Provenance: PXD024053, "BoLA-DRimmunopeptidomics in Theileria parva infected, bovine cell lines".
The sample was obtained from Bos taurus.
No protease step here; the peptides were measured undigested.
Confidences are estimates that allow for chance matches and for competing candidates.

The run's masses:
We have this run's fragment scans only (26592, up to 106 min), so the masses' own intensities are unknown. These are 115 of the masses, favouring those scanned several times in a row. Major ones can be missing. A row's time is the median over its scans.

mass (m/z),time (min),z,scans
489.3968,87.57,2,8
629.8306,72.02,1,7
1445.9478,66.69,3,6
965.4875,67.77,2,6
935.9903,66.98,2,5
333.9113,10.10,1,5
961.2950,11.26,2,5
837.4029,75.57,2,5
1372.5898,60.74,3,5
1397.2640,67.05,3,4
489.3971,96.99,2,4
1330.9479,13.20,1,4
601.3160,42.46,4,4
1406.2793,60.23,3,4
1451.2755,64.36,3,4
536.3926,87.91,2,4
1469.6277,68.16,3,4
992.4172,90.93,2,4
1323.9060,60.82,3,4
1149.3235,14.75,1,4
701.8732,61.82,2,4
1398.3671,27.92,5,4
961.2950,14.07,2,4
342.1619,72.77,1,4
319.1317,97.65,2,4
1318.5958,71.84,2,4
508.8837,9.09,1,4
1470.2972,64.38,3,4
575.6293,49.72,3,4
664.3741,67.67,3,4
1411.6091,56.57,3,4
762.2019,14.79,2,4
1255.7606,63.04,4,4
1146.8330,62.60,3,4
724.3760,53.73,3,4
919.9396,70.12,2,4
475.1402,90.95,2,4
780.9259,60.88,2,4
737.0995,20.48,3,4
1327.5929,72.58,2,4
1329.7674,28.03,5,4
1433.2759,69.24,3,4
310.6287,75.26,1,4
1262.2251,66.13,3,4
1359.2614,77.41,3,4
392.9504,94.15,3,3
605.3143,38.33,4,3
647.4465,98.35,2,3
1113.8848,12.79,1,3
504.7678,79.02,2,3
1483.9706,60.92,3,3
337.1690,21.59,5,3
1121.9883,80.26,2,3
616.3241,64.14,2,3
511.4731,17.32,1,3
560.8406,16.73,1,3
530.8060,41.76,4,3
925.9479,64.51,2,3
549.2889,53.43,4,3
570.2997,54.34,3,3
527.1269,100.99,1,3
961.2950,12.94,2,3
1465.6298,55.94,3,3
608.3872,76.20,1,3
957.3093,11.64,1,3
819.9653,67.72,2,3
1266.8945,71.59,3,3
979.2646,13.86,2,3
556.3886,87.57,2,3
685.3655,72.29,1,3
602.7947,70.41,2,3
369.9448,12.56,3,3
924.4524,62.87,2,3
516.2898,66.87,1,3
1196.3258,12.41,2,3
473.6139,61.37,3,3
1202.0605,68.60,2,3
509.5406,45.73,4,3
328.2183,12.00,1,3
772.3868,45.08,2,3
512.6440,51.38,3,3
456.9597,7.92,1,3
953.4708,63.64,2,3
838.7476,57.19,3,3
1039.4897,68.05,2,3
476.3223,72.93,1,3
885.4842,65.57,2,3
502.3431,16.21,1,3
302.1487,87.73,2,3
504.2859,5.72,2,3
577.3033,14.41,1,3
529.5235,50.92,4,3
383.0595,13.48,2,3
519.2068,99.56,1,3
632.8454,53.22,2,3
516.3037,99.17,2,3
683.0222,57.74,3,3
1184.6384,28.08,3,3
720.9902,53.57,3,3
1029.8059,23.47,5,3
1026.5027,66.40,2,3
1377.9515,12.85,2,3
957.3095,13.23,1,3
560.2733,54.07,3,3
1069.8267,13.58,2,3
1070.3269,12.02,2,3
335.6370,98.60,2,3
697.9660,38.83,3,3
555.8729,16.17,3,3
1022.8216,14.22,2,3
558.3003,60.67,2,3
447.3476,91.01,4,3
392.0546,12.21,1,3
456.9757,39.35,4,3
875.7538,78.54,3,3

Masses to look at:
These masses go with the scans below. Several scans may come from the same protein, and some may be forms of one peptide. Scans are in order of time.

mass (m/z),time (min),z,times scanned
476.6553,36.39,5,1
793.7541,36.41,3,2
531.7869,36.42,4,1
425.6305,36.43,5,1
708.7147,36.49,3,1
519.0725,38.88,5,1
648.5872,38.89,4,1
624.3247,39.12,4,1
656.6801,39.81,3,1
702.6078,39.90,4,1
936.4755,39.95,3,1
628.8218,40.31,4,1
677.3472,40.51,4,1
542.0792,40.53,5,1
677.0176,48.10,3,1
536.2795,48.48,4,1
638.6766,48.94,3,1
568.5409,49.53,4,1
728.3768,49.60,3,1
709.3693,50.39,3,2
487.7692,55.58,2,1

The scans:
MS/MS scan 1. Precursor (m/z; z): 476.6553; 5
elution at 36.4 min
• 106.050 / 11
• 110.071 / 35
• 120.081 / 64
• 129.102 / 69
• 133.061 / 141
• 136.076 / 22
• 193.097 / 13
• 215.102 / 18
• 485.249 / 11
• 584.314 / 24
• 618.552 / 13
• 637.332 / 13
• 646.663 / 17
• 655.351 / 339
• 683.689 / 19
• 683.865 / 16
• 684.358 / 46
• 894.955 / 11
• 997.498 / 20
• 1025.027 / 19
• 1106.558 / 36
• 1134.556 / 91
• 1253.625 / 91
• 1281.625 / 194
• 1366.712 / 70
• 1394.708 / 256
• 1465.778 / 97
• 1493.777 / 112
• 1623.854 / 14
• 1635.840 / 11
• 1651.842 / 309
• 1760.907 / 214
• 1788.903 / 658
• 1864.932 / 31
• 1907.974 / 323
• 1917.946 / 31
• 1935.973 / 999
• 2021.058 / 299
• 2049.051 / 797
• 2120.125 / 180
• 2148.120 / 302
Peak annotations:
133.061 → y1 +N
655.351 → b6
1651.842 → b13
1788.903 → b14 +H
894.955 → b14++
1935.973 → b15 +F
2049.051 → b16 +L
1025.027 → b16++
683.689 → b16+++
2148.120 → b17 +V
215.102 → y2-NH3
1917.946 → b15-H2O
1623.854 → a13
1760.907 → a14
1907.974 → a15
2021.058 → a16
2120.125 → a17
584.314 → internal PSRKD
110.071 → imm(H)
120.081 → imm(F)
136.076 → imm(Y)
Best candidate: APSRKDPKYREWHHFLVVN
Match confidence: 0.90

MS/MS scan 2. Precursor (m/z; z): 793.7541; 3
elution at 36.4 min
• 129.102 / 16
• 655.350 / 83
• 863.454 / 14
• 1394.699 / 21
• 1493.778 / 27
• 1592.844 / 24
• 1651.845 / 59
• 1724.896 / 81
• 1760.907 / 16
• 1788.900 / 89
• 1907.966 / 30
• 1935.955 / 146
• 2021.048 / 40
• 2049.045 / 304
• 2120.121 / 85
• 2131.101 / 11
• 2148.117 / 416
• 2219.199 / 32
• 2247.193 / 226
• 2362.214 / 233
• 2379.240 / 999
The same neutral mass as scan 1, at another charge and at about the same time. Shared peaks include that scan's b6, b13, b14, b15, b16 and b17.
Peak annotations:
1724.896 → y13
655.350 → b6
1651.845 → b13
1788.900 → b14 +H
1935.955 → b15 +F
2049.045 → b16 +L
2148.117 → b17 +V
2247.193 → b18 +V
2131.101 → b17-NH3
1760.907 → a14
1907.966 → a15
2021.048 → a16
2120.121 → a17
2219.199 → a18
2379.240 → precursor
Best candidate: APSRKDPKYREWHHFLVVN
Match confidence: 0.90

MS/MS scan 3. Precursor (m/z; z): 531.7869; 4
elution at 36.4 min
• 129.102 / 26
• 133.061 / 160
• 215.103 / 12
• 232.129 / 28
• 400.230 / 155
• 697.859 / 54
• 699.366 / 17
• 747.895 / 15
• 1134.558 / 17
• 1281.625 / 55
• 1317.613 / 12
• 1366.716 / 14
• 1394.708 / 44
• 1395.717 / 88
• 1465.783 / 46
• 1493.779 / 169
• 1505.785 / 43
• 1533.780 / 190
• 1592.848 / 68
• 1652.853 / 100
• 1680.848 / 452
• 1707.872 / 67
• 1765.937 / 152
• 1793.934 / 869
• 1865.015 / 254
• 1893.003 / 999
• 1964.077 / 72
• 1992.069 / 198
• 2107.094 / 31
Relative to scan 1, the neutral mass is about 255.12 Da lighter. The peaks in common include scan 1's y1. Shifted by that mass: scan 1's b6 to 400.230 (b3 here), b14 to 1533.780 (b11 here), b15 to 1680.848 (b12 here), b16 to 1793.934 (b13 here), b17 to 1893.003 (b14 here).
Peak annotations:
133.061 → y1 +N
232.129 → y2 +V
400.230 → b3 +RKD
1533.780 → b11
1680.848 → b12 +F
1793.934 → b13 +L
1893.003 → b14 +V
1992.069 → b15 +V
215.103 → y2-NH3
1707.872 → y13-NH3
1505.785 → a11
1652.853 → a12
1765.937 → a13
1865.015 → a14
1964.077 → a15
Best candidate: RKDPKYREWHHFLVVN
Match confidence: 0.90

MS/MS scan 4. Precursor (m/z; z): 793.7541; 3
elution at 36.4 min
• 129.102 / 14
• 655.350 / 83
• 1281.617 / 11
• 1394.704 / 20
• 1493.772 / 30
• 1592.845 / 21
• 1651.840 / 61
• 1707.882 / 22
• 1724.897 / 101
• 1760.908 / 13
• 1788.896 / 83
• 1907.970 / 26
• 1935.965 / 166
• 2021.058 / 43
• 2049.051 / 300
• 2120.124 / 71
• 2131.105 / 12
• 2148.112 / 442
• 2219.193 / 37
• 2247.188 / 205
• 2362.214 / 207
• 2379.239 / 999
The same precursor as scan 2 and at about the same time. Recurring here: that scan's b6, b13, b14, b15, b16, b17, b18 and y13.
Peak annotations:
1724.897 → y13
655.350 → b6
1651.840 → b13
1788.896 → b14 +H
1935.965 → b15 +F
2049.051 → b16 +L
2148.112 → b17 +V
2247.188 → b18 +V
1707.882 → y13-NH3
2131.105 → b17-NH3
1760.908 → a14
1907.970 → a15
2021.058 → a16
2120.124 → a17
2219.193 → a18
2379.239 → precursor
Best candidate: APSRKDPKYREWHHFLVVN
Match confidence: 0.90

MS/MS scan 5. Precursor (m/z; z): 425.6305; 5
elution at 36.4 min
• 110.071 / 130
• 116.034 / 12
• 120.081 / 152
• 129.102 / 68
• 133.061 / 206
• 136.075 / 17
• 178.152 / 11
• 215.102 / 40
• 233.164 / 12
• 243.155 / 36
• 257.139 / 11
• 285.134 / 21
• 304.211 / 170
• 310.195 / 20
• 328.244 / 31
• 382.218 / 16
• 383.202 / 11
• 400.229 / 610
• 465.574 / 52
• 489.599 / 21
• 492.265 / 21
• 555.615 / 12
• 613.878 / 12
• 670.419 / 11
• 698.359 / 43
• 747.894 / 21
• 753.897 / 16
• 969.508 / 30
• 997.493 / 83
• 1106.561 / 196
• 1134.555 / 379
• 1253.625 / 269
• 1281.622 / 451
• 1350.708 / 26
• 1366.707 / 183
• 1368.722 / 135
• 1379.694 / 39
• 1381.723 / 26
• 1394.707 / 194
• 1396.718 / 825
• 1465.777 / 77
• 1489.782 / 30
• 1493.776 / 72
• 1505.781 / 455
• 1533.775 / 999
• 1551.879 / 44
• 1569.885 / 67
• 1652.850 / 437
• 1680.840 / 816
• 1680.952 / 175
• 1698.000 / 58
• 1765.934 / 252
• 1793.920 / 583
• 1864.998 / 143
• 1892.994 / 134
Same neutral mass as scan 3, in a different charge state and at about the same time. The peaks in common include scan 3's b3, b11, b12, b13, b14 and y1.
Peak annotations:
133.061 → y1 +N
400.229 → b3 +RKD
1396.718 → b10
1533.775 → b11 +H
1680.840 → b12 +F
1793.920 → b13 +L
1892.994 → b14 +V
116.034 → y1-NH3
215.102 → y2-NH3
382.218 → b3-H2O
383.202 → b3-NH3
1379.694 → b10-NH3
1368.722 → a10
1505.781 → a11
1652.850 → a12
1765.934 → a13
1864.998 → a14
257.139 → internal HF-CO
285.134 → internal HF
110.071 → imm(H)
120.081 → imm(F)
136.075 → imm(Y)
Best candidate: RKDPKYREWHHFLVVN
Match confidence: 0.90

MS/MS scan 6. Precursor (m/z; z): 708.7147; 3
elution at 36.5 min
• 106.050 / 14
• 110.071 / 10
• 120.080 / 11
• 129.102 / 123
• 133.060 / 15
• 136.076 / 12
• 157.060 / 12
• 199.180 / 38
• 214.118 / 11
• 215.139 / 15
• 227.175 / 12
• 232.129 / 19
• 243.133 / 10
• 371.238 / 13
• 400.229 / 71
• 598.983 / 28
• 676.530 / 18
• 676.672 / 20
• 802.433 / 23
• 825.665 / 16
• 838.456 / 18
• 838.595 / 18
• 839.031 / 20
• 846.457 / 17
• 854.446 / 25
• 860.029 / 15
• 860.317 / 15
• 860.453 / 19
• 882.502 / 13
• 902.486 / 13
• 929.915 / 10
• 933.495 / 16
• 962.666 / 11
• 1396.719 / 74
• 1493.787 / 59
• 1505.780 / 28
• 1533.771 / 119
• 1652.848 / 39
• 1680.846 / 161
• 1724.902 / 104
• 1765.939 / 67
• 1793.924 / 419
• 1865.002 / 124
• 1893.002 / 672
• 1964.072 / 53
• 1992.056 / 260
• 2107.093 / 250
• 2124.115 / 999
The same neutral mass as scan 3, in a different charge state and at about the same time. Recurring here: scan 3's b3, b11, b12, b13, b14, b15, y1 and y2.
Peak annotations:
133.060 → y1 +N
232.129 → y2 +V
1724.902 → y13
400.229 → b3 +RKD
1396.719 → b10
1533.771 → b11 +H
1680.846 → b12 +F
1793.924 → b13 +L
1893.002 → b14 +V
1992.056 → b15 +V
214.118 → y2-H2O
854.446 → y13-NH3++
1505.780 → a11
1652.848 → a12
1765.939 → a13
1865.002 → a14
1964.072 → a15
2124.115 → precursor
110.071 → imm(H)
120.080 → imm(F)
136.076 → imm(Y)
Best candidate: RKDPKYREWHHFLVVN
Match confidence: 0.90

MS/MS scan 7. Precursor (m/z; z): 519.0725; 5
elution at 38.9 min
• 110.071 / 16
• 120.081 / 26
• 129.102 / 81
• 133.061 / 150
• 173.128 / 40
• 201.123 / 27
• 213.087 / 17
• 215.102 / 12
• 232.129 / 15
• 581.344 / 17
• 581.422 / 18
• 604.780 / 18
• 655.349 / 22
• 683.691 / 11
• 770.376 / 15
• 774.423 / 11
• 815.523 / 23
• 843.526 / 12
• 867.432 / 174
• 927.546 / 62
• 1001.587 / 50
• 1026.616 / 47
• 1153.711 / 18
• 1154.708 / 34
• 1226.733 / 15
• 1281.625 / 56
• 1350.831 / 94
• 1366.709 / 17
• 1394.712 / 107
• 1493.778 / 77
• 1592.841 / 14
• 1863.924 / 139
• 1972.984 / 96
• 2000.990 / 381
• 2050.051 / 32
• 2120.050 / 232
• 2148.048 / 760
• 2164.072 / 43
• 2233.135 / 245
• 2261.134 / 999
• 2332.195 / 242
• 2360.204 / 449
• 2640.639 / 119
Against scan 2, this peptide measures about 212.09 Da heavier. Shifted by that mass: that scan's b6 to 867.432 (b8 here), b13 to 1863.924 (b15 here), b14 to 2000.990 (b16 here), b15 to 2148.048 (b17 here), b16 to 2261.134 (b18 here).
Peak annotations:
133.061 → y1 +N
232.129 → y2 +V
213.087 → b2 +PD
867.432 → b8
1863.924 → b15
2000.990 → b16 +H
2148.048 → b17 +F
2261.134 → b18 +L
2360.204 → b19 +V
215.102 → y2-NH3
1394.712 → b12-NH3
1972.984 → a16
2120.050 → a17
2233.135 → a18
2332.195 → a19
110.071 → imm(H)
120.081 → imm(F)
Best candidate: PDAPSRKDPKYREWHHFLVVN
Match confidence: 0.90

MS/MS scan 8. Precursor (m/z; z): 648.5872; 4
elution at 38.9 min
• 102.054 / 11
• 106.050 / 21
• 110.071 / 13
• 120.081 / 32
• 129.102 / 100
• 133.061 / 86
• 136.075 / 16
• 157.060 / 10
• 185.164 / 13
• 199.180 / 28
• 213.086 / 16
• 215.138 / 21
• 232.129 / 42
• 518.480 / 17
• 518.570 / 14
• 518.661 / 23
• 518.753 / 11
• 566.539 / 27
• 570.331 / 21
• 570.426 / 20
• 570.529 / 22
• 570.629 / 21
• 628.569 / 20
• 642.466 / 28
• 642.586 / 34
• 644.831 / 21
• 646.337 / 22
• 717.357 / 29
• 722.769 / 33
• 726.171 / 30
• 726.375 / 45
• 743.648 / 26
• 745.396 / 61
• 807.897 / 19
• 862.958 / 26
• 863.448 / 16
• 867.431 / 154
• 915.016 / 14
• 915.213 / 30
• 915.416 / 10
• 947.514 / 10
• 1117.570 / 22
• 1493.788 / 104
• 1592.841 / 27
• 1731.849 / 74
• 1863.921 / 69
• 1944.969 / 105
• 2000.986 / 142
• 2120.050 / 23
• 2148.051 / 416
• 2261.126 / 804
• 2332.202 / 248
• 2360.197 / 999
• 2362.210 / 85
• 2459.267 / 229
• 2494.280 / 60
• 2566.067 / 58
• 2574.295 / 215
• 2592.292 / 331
The same neutral mass as scan 7, at another charge and at about the same time. Recurring here: scan 7's b8, b15, b16, b17, b18, b19, y1 and y2.
Peak annotations:
133.061 → y1 +N
232.129 → y2 +V
862.958 → y13++
2494.280 → y20
213.086 → b2 +PD
867.431 → b8
1863.921 → b15
2000.986 → b16 +H
2148.051 → b17 +F
2261.126 → b18 +L
2360.197 → b19 +V
2459.267 → b20 +V
2362.210 → y19-NH3
2120.050 → a17
2332.202 → a19
102.054 → imm(E)
110.071 → imm(H)
120.081 → imm(F)
136.075 → imm(Y)
Best candidate: PDAPSRKDPKYREWHHFLVVN
Match confidence: 0.90

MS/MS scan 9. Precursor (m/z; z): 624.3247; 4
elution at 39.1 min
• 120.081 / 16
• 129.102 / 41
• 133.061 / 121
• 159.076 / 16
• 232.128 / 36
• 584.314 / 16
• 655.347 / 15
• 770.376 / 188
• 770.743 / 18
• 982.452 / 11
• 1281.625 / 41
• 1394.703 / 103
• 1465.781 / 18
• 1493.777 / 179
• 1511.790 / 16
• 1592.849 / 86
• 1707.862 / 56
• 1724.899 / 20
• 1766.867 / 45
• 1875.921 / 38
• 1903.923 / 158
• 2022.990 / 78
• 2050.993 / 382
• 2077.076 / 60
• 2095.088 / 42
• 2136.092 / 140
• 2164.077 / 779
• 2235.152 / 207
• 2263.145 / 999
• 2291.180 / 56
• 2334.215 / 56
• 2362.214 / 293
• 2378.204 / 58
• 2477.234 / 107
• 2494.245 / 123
Against scan 8, this peptide measures about 97.05 Da lighter. Shared peaks include that scan's y1 and y2. Moved by the same mass: scan 8's b8 to 770.376 (b7 here), b15 to 1766.867 (b14 here), b16 to 1903.923 (b15 here), b17 to 2050.993 (b16 here), b18 to 2164.077 (b17 here).
Peak annotations:
133.061 → y1 +N
232.128 → y2 +V
1724.899 → y13
655.347 → b6
770.376 → b7 +D
1766.867 → b14
1903.923 → b15 +H
2050.993 → b16 +F
2164.077 → b17 +L
2263.145 → b18 +V
2362.214 → b19 +V
1707.862 → y13-NH3
2291.180 → y18-NH3
159.076 → a2
1875.921 → a15
2022.990 → a16
2136.092 → a17
2235.152 → a18
2334.215 → a19
584.314 → internal PSRKD
120.081 → imm(F)
Best candidate: DAPSRKDPKYREWHHFLVVN
Match confidence: 0.90

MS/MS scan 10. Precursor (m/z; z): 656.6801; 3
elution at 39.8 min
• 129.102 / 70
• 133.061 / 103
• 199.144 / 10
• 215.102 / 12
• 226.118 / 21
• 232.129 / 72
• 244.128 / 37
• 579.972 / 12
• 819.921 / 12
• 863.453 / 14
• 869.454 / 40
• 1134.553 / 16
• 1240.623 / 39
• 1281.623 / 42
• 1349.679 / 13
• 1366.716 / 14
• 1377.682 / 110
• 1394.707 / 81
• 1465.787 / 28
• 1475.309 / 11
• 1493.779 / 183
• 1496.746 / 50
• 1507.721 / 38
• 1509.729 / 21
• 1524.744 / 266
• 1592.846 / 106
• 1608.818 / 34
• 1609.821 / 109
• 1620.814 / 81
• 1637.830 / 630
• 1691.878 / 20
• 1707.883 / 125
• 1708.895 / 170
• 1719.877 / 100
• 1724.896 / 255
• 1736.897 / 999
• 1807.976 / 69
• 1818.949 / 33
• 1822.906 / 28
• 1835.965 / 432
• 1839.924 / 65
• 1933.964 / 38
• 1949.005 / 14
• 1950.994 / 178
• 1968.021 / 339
Relative to scan 5, the neutral mass is about 156.10 Da lighter. Shared peaks include scan 5's y1. Shifted by that mass: that scan's b3 to 244.128 (b2 here), b10 to 1240.623 (b9 here), b11 to 1377.682 (b10 here), b12 to 1524.744 (b11 here), b13 to 1637.830 (b12 here).
Peak annotations:
133.061 → y1 +N
232.129 → y2 +V
1724.896 → y13
1839.924 → y14 +D
244.128 → b2 +KD
1240.623 → b9
1377.682 → b10 +H
1524.744 → b11 +F
1637.830 → b12 +L
1736.897 → b13 +V
1835.965 → b14 +V
215.102 → y2-NH3
1609.821 → y12-H2O
1707.883 → y13-NH3
1822.906 → y14-NH3
226.118 → b2-H2O
1507.721 → b11-NH3
1620.814 → b12-NH3
1719.877 → b13-NH3
1818.949 → b14-NH3
1349.679 → a10
1496.746 → a11
1708.895 → a13
1807.976 → a14
1968.021 → precursor
199.144 → internal VV
Best candidate: KDPKYREWHHFLVVN
Match confidence: 0.99

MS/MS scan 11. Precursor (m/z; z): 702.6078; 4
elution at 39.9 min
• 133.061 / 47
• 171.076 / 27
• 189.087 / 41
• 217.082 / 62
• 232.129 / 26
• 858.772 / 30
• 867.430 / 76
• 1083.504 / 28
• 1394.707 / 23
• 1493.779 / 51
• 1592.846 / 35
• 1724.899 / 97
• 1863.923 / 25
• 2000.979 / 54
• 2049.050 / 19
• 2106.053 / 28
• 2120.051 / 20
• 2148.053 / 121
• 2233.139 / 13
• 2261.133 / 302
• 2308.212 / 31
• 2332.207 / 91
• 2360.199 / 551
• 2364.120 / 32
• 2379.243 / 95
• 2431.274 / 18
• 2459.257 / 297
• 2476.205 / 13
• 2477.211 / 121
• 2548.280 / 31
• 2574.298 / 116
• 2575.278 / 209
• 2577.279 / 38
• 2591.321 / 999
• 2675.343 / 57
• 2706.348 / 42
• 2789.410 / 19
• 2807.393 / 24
Against scan 7, the neutral mass is about 216.08 Da heavier. Shared peaks include scan 7's y1 and y2. Shifted by that mass: scan 7's b8 to 1083.504 (b10 here), b17 to 2364.120 (b19 here), b18 to 2477.211 (b20 here).
Peak annotations:
133.061 → y1 +N
232.129 → y2 +V
1724.899 → y13
2308.212 → y18
2379.243 → y19 +A
2591.321 → y21 +PD
2706.348 → y22 +D
217.082 → b2 +TD
1083.504 → b10
2364.120 → b19
2477.211 → b20 +L
2675.343 → b22 +VV
2574.298 → y21-NH3
189.087 → a2
2807.393 → precursor
Best candidate: TDPDAPSRKDPKYREWHHFLVVN
Match confidence: 0.90

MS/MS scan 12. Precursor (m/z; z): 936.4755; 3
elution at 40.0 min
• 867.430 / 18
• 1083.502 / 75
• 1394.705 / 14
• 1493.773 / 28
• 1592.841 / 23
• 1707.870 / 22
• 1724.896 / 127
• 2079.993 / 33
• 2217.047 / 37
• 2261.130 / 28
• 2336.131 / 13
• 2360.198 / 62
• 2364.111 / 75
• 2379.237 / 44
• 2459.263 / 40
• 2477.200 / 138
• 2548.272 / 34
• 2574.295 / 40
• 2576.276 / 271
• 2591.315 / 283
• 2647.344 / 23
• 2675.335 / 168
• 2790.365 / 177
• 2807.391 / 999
Same neutral mass as scan 11, at another charge and at about the same time. Recurring here: that scan's b10, b19, b20, b22, y13, y19 and y21.
Peak annotations:
1724.896 → y13
2379.237 → y19
2591.315 → y21 +PD
1083.502 → b10
2079.993 → b17
2217.047 → b18 +H
2364.111 → b19 +F
2477.200 → b20 +L
2576.276 → b21 +V
2675.335 → b22 +V
1707.870 → y13-NH3
2574.295 → y21-NH3
2336.131 → a19
2548.272 → a21
2647.344 → a22
2807.391 → precursor
Best candidate: TDPDAPSRKDPKYREWHHFLVVN
Match confidence: 0.90

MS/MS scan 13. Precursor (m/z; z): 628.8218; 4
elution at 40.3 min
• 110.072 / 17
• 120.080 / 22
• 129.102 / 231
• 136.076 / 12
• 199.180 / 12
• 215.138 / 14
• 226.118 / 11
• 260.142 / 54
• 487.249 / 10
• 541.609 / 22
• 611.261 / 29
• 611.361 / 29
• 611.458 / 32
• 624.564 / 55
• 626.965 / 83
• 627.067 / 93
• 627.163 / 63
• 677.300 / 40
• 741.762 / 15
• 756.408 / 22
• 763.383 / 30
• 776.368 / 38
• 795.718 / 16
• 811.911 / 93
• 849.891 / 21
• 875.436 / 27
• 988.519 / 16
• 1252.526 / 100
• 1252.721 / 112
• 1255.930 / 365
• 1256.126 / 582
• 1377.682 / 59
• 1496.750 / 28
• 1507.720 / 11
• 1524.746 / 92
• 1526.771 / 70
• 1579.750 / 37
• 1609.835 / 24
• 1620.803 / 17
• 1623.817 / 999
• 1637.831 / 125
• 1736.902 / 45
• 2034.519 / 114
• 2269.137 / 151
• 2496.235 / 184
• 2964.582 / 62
Against scan 10, this peptide measures about 544.24 Da heavier. The peaks in common include that scan's b10, b11, b12 and b13. Moved by the same mass: that scan's y1 to 677.300 (y6 here), y2 to 776.368 (y7 here), y13 to 2269.137 (y18 here).
Peak annotations:
677.300 → y6
776.368 → y7 +V
875.436 → y8 +V
988.519 → y9 +L
2269.137 → y18
1377.682 → b10
1524.746 → b11 +F
1637.831 → b12 +L
1736.902 → b13 +V
226.118 → b2-H2O
1507.720 → b11-NH3
1620.803 → b12-NH3
1496.750 → a11
1609.835 → a12
624.564 → precursor-NH3++++
110.072 → imm(H)
120.080 → imm(F)
136.076 → imm(Y)
Best candidate: KDPKYREWHHFLVVNMKGNN
Match confidence: 0.90

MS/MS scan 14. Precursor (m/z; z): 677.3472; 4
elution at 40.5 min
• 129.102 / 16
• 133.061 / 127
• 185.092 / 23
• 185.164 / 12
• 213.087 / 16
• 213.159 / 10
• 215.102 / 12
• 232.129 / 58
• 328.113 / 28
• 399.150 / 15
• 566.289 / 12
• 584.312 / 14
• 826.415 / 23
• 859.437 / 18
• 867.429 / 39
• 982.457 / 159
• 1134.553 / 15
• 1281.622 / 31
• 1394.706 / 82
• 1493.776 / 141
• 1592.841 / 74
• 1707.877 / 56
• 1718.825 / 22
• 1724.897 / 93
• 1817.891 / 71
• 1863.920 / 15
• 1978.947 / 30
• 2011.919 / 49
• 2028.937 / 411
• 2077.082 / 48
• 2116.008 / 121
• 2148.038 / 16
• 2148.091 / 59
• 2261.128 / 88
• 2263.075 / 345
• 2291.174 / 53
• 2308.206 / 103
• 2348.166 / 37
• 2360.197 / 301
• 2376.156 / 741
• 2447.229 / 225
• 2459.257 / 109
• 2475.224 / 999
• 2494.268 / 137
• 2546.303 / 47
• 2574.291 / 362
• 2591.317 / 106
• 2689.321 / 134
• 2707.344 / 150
Compared with scan 11, this peptide measures about 101.04 Da lighter. Recurring here: that scan's y1, y2, y13, y18 and y21. Shifted by that mass: that scan's b10 to 982.457 (b9 here), b19 to 2263.075 (b18 here), b20 to 2376.156 (b19 here), b22 to 2574.291 (b21 here).
Peak annotations:
133.061 → y1 +N
232.129 → y2 +V
1724.897 → y13
2308.206 → y18
2494.268 → y20 +DA
2591.317 → y21 +P
213.087 → b2 +DP
328.113 → b3 +D
399.150 → b4 +A
867.429 → b8
982.457 → b9 +D
1978.947 → b16
2116.008 → b17 +H
2263.075 → b18 +F
2376.156 → b19 +L
2475.224 → b20 +V
2574.291 → b21 +V
215.102 → y2-NH3
1707.877 → y13-NH3
2291.174 → y18-NH3
185.092 → a2
2348.166 → a19
2447.229 → a20
2546.303 → a21
185.164 → internal LV-CO
213.159 → internal LV
584.312 → internal PSRKD
Best candidate: DPDAPSRKDPKYREWHHFLVVN
Match confidence: 0.99

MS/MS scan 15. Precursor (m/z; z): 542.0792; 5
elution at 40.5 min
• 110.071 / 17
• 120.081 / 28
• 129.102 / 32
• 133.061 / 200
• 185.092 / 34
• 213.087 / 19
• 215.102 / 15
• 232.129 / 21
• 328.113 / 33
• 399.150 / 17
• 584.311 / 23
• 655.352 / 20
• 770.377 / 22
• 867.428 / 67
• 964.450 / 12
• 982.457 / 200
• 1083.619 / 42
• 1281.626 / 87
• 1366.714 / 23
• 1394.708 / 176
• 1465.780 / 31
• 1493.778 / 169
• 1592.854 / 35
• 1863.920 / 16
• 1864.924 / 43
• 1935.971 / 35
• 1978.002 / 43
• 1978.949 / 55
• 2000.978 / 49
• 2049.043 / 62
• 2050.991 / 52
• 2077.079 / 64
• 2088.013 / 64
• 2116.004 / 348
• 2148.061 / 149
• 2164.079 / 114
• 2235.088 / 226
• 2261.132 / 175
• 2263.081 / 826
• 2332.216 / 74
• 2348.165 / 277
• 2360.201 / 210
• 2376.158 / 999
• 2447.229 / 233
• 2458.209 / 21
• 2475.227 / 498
The same neutral mass as scan 14, at another charge and at about the same time. The peaks in common include scan 14's b9, b16, b17, b18, b19, b20, y1 and y2.
Peak annotations:
133.061 → y1 +N
232.129 → y2 +V
213.087 → b2 +DP
328.113 → b3 +D
399.150 → b4 +A
867.428 → b8
982.457 → b9 +D
1978.949 → b16
2116.004 → b17 +H
2263.081 → b18 +F
2376.158 → b19 +L
2475.227 → b20 +V
215.102 → y2-NH3
964.450 → b9-H2O
2458.209 → b20-NH3
185.092 → a2
2088.013 → a17
2235.088 → a18
2348.165 → a19
2447.229 → a20
584.311 → internal PSRKD
110.071 → imm(H)
120.081 → imm(F)
Best candidate: DPDAPSRKDPKYREWHHFLVVN
Match confidence: 0.99

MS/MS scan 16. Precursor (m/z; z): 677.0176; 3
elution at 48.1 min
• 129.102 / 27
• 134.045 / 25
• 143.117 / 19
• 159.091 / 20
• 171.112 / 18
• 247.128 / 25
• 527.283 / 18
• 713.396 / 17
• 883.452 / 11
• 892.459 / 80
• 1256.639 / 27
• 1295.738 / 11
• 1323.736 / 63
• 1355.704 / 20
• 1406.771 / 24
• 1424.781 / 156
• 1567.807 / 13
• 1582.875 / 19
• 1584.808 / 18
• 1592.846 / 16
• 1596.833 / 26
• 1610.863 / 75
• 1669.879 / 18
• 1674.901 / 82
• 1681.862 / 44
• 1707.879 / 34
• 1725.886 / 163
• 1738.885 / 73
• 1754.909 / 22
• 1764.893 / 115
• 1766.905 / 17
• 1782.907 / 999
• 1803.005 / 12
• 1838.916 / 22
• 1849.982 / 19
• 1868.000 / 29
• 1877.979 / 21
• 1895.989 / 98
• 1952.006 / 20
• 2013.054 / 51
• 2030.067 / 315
Peak annotations:
134.045 → y1 +D
247.128 → y2 +L
527.283 → b5
1323.736 → b12
1424.781 → b13 +T
1610.863 → b14 +W
1725.886 → b15 +D
1782.907 → b16 +G
1895.989 → b17 +L
1584.808 → y14-NH3
1406.771 → b13-H2O
1592.846 → b14-H2O
1707.879 → b15-H2O
1764.893 → b16-H2O
883.452 → b16-NH3++
1877.979 → b17-H2O
171.112 → a2
1295.738 → a12
1582.875 → a14
1754.909 → a16
1868.000 → a17
159.091 → imm(W)
Best candidate: TPTQVKNRPTSITWDGLD
Match confidence: 0.90

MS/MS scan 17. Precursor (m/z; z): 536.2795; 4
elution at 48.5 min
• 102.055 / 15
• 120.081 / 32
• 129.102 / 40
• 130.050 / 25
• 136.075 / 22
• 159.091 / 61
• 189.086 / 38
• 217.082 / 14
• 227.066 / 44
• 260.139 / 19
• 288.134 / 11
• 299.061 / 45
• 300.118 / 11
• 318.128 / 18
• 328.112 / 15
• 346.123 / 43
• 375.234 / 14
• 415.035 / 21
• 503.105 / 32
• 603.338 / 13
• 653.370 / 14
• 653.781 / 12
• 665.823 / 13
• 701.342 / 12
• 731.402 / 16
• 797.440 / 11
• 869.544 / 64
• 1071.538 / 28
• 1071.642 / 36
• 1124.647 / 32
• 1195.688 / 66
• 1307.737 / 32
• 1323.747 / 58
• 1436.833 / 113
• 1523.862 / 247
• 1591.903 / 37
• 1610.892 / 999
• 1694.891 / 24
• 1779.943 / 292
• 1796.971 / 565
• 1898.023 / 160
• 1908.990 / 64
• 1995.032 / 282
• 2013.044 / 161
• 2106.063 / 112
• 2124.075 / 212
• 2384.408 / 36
Peak annotations:
375.234 → y3 +SLR
731.402 → y6 +QLD
1124.647 → y9 +HKK
1195.688 → y10 +A
1323.747 → y11 +Q
1436.833 → y12 +I
1523.862 → y13 +S
1610.892 → y14 +S
1796.971 → y15 +W
1898.023 → y16 +T
2013.044 → y17 +D
130.050 → b1 +(ac)-S
346.123 → b3 +DT
653.370 → y11-H2O++
797.440 → y14-NH3++
1779.943 → y15-NH3
1995.032 → y17-H2O
227.066 → b2-H2O
328.112 → b3-H2O
102.055 → a1
217.082 → a2
318.128 → a3
260.139 → internal TW-CO
288.134 → internal TW
159.091 → imm(W)
Best candidate: (ac)-SDTWSSIQAHKKQLDSLR
Match confidence: 0.99

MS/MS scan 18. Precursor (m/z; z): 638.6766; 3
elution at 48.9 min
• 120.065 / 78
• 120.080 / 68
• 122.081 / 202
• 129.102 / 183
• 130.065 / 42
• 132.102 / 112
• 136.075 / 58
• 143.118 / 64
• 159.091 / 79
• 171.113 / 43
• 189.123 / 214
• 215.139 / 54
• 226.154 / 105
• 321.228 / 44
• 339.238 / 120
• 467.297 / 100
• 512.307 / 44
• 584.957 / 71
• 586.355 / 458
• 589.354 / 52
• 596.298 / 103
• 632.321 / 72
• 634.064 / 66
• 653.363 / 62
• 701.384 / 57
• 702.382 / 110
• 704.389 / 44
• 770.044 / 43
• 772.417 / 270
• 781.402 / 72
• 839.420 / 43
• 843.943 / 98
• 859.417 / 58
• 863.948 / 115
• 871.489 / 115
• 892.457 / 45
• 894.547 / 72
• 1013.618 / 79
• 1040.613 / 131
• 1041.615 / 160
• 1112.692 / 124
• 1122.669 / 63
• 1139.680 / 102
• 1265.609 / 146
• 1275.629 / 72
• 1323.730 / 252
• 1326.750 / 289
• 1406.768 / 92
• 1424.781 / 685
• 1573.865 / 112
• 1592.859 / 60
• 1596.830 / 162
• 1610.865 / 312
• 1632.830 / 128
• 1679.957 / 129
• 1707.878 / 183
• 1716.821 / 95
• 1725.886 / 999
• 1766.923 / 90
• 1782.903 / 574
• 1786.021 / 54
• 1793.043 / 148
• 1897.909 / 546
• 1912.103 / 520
Relative to scan 16, the neutral mass is about 115.02 Da lighter. The peaks in common include that scan's b12, b13, b14, b15 and b16. Shifted by that mass: scan 16's y2 to 132.102 (y1 here).
Peak annotations:
132.102 → y1 +L
189.123 → y2 +G
1323.730 → b12
1424.781 → b13 +T
1610.865 → b14 +W
1725.886 → b15 +D
1782.903 → b16 +G
1596.830 → y14-H2O
653.363 → b12-H2O++
1406.768 → b13-H2O
704.389 → b13-NH3++
1592.859 → b14-H2O
1707.878 → b15-H2O
171.113 → a2
159.091 → imm(W)
Best candidate: TPTQVKNRPTSITWDGL
Match confidence: 0.90
Probable second peptide in the scan: KPLPKDLTFVADPKAGIT [z=3] - y1 120.065, b2 226.154, b3 339.238, y6 586.355, y7 701.384, y8 772.417, y9 871.489, b9 1040.613, b10 1139.680

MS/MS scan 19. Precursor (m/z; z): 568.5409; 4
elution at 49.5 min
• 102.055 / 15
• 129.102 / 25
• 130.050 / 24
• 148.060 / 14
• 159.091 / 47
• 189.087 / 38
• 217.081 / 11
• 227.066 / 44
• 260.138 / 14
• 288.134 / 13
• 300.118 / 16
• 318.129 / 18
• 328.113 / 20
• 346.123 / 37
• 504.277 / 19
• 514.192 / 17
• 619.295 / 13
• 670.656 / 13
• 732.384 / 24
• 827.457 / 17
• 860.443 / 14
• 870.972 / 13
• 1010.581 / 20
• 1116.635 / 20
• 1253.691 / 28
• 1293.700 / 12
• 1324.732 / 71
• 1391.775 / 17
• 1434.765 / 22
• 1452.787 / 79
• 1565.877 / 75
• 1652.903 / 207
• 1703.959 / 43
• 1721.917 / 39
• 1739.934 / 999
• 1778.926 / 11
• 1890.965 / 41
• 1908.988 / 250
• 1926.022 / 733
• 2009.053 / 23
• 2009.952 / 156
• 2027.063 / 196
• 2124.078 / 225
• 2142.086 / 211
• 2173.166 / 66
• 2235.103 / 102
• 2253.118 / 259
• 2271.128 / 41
Against scan 17, this peptide measures about 129.05 Da heavier. Shared peaks include that scan's b1 and b3. Moved by the same mass: that scan's y3 to 504.277 (y4 here), y6 to 860.443 (y7 here), y9 to 1253.691 (y10 here), y10 to 1324.732 (y11 here), y11 to 1452.787 (y12 here).
Peak annotations:
148.060 → y1 +E
504.277 → y4 +SLR
732.384 → y6 +LD
860.443 → y7 +Q
1116.635 → y9 +KK
1253.691 → y10 +H
1324.732 → y11 +A
1452.787 → y12 +Q
1565.877 → y13 +I
1652.903 → y14 +S
1739.934 → y15 +S
1926.022 → y16 +W
2027.063 → y17 +T
2142.086 → y18 +D
130.050 → b1 +(ac)-S
346.123 → b3 +DT
2124.078 → b18
1434.765 → y12-H2O
1721.917 → y15-H2O
1908.988 → y16-NH3
2009.053 → y17-H2O
227.066 → b2-H2O
328.113 → b3-H2O
514.192 → b4-H2O
102.055 → a1
217.081 → a2
318.129 → a3
2271.128 → precursor
260.138 → internal TW-CO
288.134 → internal TW
159.091 → imm(W)
Best candidate: (ac)-SDTWSSIQAHKKQLDSLRE
Match confidence: 0.99

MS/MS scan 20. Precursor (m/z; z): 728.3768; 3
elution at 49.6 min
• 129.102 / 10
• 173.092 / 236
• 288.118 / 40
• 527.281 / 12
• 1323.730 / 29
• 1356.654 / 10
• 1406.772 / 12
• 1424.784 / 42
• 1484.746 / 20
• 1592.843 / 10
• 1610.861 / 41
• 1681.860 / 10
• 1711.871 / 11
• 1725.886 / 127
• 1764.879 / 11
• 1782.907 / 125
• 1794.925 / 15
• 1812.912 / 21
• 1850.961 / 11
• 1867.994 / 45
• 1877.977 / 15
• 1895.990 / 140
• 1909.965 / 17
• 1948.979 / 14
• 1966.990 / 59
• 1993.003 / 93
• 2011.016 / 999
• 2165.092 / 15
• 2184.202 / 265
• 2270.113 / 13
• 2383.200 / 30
Relative to scan 16, this peptide measures about 154.08 Da heavier. The peaks in common include that scan's b5, b12, b13, b14, b15, b16 and b17. Moved by the same mass: scan 16's y1 to 288.118 (y3 here).
Peak annotations:
173.092 → y2 +PG
288.118 → y3 +D
527.281 → b5
1323.730 → b12
1424.784 → b13 +T
1610.861 → b14 +W
1725.886 → b15 +D
1782.907 → b16 +G
1895.990 → b17 +L
2011.016 → b18 +D
1966.990 → y18-H2O
1406.772 → b13-H2O
1592.843 → b14-H2O
1877.977 → b17-H2O
1993.003 → b18-H2O
1867.994 → a17
Best candidate: TPTQVKNRPTSITWDGLDPG
Match confidence: 0.90

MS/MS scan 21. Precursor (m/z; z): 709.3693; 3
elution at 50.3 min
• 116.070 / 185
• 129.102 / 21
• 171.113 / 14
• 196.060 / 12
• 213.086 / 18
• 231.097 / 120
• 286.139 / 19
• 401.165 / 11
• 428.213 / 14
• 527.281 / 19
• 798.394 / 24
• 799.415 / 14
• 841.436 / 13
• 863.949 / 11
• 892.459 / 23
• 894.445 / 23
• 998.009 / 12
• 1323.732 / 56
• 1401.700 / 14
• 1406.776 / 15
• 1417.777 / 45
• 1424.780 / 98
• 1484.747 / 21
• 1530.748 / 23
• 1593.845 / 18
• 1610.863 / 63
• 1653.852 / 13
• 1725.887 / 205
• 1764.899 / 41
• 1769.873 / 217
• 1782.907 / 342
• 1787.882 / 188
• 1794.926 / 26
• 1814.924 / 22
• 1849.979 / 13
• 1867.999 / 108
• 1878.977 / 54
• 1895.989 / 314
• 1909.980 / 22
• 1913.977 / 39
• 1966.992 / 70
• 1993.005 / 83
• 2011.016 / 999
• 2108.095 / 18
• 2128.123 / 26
Relative to scan 20, the neutral mass is about 57.02 Da lighter. Recurring here: that scan's b5, b12, b13, b14, b15, b16, b17 and b18. Shifted by that mass: scan 20's y2 to 116.070 (y1 here), y3 to 231.097 (y2 here).
Peak annotations:
116.070 → y1 +P
231.097 → y2 +D
428.213 → b4
527.281 → b5 +V
1323.732 → b12
1424.780 → b13 +T
1610.863 → b14 +W
1725.887 → b15 +D
1782.907 → b16 +G
1895.989 → b17 +L
2011.016 → b18 +D
213.086 → y2-H2O
841.436 → y15-NH3++
1909.980 → y17-H2O
1406.776 → b13-H2O
1593.845 → b14-NH3
1764.899 → b16-H2O
1878.977 → b17-NH3
1993.005 → b18-H2O
171.113 → a2
1867.999 → a17
286.139 → internal PTS
401.165 → internal DGLD
Best candidate: TPTQVKNRPTSITWDGLDP
Match confidence: 0.99

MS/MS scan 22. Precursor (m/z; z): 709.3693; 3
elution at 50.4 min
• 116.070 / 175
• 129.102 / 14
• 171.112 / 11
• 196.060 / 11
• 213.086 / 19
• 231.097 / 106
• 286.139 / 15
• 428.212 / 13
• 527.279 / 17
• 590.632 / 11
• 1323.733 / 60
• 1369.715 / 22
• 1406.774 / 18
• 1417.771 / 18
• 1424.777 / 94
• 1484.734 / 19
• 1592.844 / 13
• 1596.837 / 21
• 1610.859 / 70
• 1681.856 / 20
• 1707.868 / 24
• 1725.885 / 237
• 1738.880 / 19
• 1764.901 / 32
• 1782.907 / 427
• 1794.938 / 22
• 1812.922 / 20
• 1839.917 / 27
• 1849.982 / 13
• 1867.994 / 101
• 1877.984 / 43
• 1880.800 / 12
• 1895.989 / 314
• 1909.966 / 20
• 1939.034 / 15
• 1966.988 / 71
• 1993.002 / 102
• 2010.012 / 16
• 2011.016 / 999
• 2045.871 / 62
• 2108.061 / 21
The same precursor as scan 21 and at about the same time. Shared peaks include scan 21's b13, b14, b15, b16, b17, b18, y1 and y2.
Peak annotations:
116.070 → y1 +P
231.097 → y2 +D
428.212 → b4
527.279 → b5 +V
1323.733 → b12
1424.777 → b13 +T
1610.859 → b14 +W
1725.885 → b15 +D
1782.907 → b16 +G
1895.989 → b17 +L
2011.016 → b18 +D
213.086 → y2-H2O
1681.856 → y15-NH3
1909.966 → y17-H2O
1406.774 → b13-H2O
1592.844 → b14-H2O
1707.868 → b15-H2O
1764.901 → b16-H2O
1877.984 → b17-H2O
1993.002 → b18-H2O
171.112 → a2
1867.994 → a17
286.139 → internal PTS
Best candidate: TPTQVKNRPTSITWDGLDP
Match confidence: 0.99

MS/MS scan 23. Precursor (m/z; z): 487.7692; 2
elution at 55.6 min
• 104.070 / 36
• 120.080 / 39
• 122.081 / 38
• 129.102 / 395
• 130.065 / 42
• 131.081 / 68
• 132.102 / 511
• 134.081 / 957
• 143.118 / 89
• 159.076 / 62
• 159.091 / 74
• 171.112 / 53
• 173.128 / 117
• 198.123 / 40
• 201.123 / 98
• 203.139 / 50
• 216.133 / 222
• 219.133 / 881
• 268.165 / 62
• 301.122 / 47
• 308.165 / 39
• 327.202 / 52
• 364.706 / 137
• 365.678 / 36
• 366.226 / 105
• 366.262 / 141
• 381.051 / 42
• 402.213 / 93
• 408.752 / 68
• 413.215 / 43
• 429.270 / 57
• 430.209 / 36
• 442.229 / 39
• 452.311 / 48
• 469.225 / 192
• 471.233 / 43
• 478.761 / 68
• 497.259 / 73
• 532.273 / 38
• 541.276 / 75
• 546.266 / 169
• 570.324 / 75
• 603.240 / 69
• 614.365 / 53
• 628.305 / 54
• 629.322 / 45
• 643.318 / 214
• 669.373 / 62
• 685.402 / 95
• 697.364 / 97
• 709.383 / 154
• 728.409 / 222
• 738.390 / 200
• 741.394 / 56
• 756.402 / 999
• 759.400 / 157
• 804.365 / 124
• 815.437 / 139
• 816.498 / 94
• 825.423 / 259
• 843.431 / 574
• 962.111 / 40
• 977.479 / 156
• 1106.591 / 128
Peak annotations:
132.102 → y1 +L
219.133 → y2 +S
429.270 → y4 +PL
759.400 → y7 +WSG
216.133 → b2 +SK
402.213 → b3 +W
546.266 → b5 +SG
643.318 → b6 +P
756.402 → b7 +L
843.431 → b8 +S
201.123 → y2-H2O
741.394 → y7-H2O
198.123 → b2-H2O
471.233 → b4-H2O
738.390 → b7-H2O
825.423 → b8-H2O
413.215 → b8-H2O++
728.409 → a7
815.437 → a8
478.761 → precursor-H2O++
268.165 → internal GPL
159.091 → imm(W)
Best candidate: SKWSGPLSL
Match confidence: 0.95

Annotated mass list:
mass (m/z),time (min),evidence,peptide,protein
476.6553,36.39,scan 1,APSRKDPKYREWHHFLVVN,PEBP1
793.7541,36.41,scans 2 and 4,APSRKDPKYREWHHFLVVN,PEBP1
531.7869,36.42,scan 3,RKDPKYREWHHFLVVN,PEBP1
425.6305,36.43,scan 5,RKDPKYREWHHFLVVN,PEBP1
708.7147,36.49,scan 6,RKDPKYREWHHFLVVN,PEBP1
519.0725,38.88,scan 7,PDAPSRKDPKYREWHHFLVVN,PEBP1
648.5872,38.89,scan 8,PDAPSRKDPKYREWHHFLVVN,PEBP1
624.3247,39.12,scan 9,DAPSRKDPKYREWHHFLVVN,PEBP1
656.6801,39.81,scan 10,KDPKYREWHHFLVVN,PEBP1
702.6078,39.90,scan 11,TDPDAPSRKDPKYREWHHFLVVN,PEBP1
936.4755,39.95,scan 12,TDPDAPSRKDPKYREWHHFLVVN,PEBP1
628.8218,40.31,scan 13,KDPKYREWHHFLVVNMKGNN,PEBP1
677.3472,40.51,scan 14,DPDAPSRKDPKYREWHHFLVVN,PEBP1
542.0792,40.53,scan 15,DPDAPSRKDPKYREWHHFLVVN,PEBP1
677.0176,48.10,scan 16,TPTQVKNRPTSITWDGLD,PEBP1
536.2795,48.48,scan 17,(ac)-SDTWSSIQAHKKQLDSLR,METTL3
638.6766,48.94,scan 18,TPTQVKNRPTSITWDGL,PEBP1
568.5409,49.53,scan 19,(ac)-SDTWSSIQAHKKQLDSLRE,METTL3
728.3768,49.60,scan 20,TPTQVKNRPTSITWDGLDPG,PEBP1
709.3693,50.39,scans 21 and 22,TPTQVKNRPTSITWDGLDP,PEBP1
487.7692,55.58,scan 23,SKWSGPLSL,PEBP1

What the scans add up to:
- Scans 1, 2, 3, 4, 5, 6, 7, 8, 9, 10, 11, 12, 13, 14, 15, 16, 18, 20, 21, 22 and 23: 13 peptides of Phosphatidylethanolamine-binding protein 1 (PEBP1, P13696). These scans cover residues 6-14, 42-61 and 69-96 of its 187 residues.
- Scans 17 and 19: 2 peptides of mRNA m(6)A methyltransferase (METTL3, A6QQV4). These scans cover residues 2-20 of its 580 residues.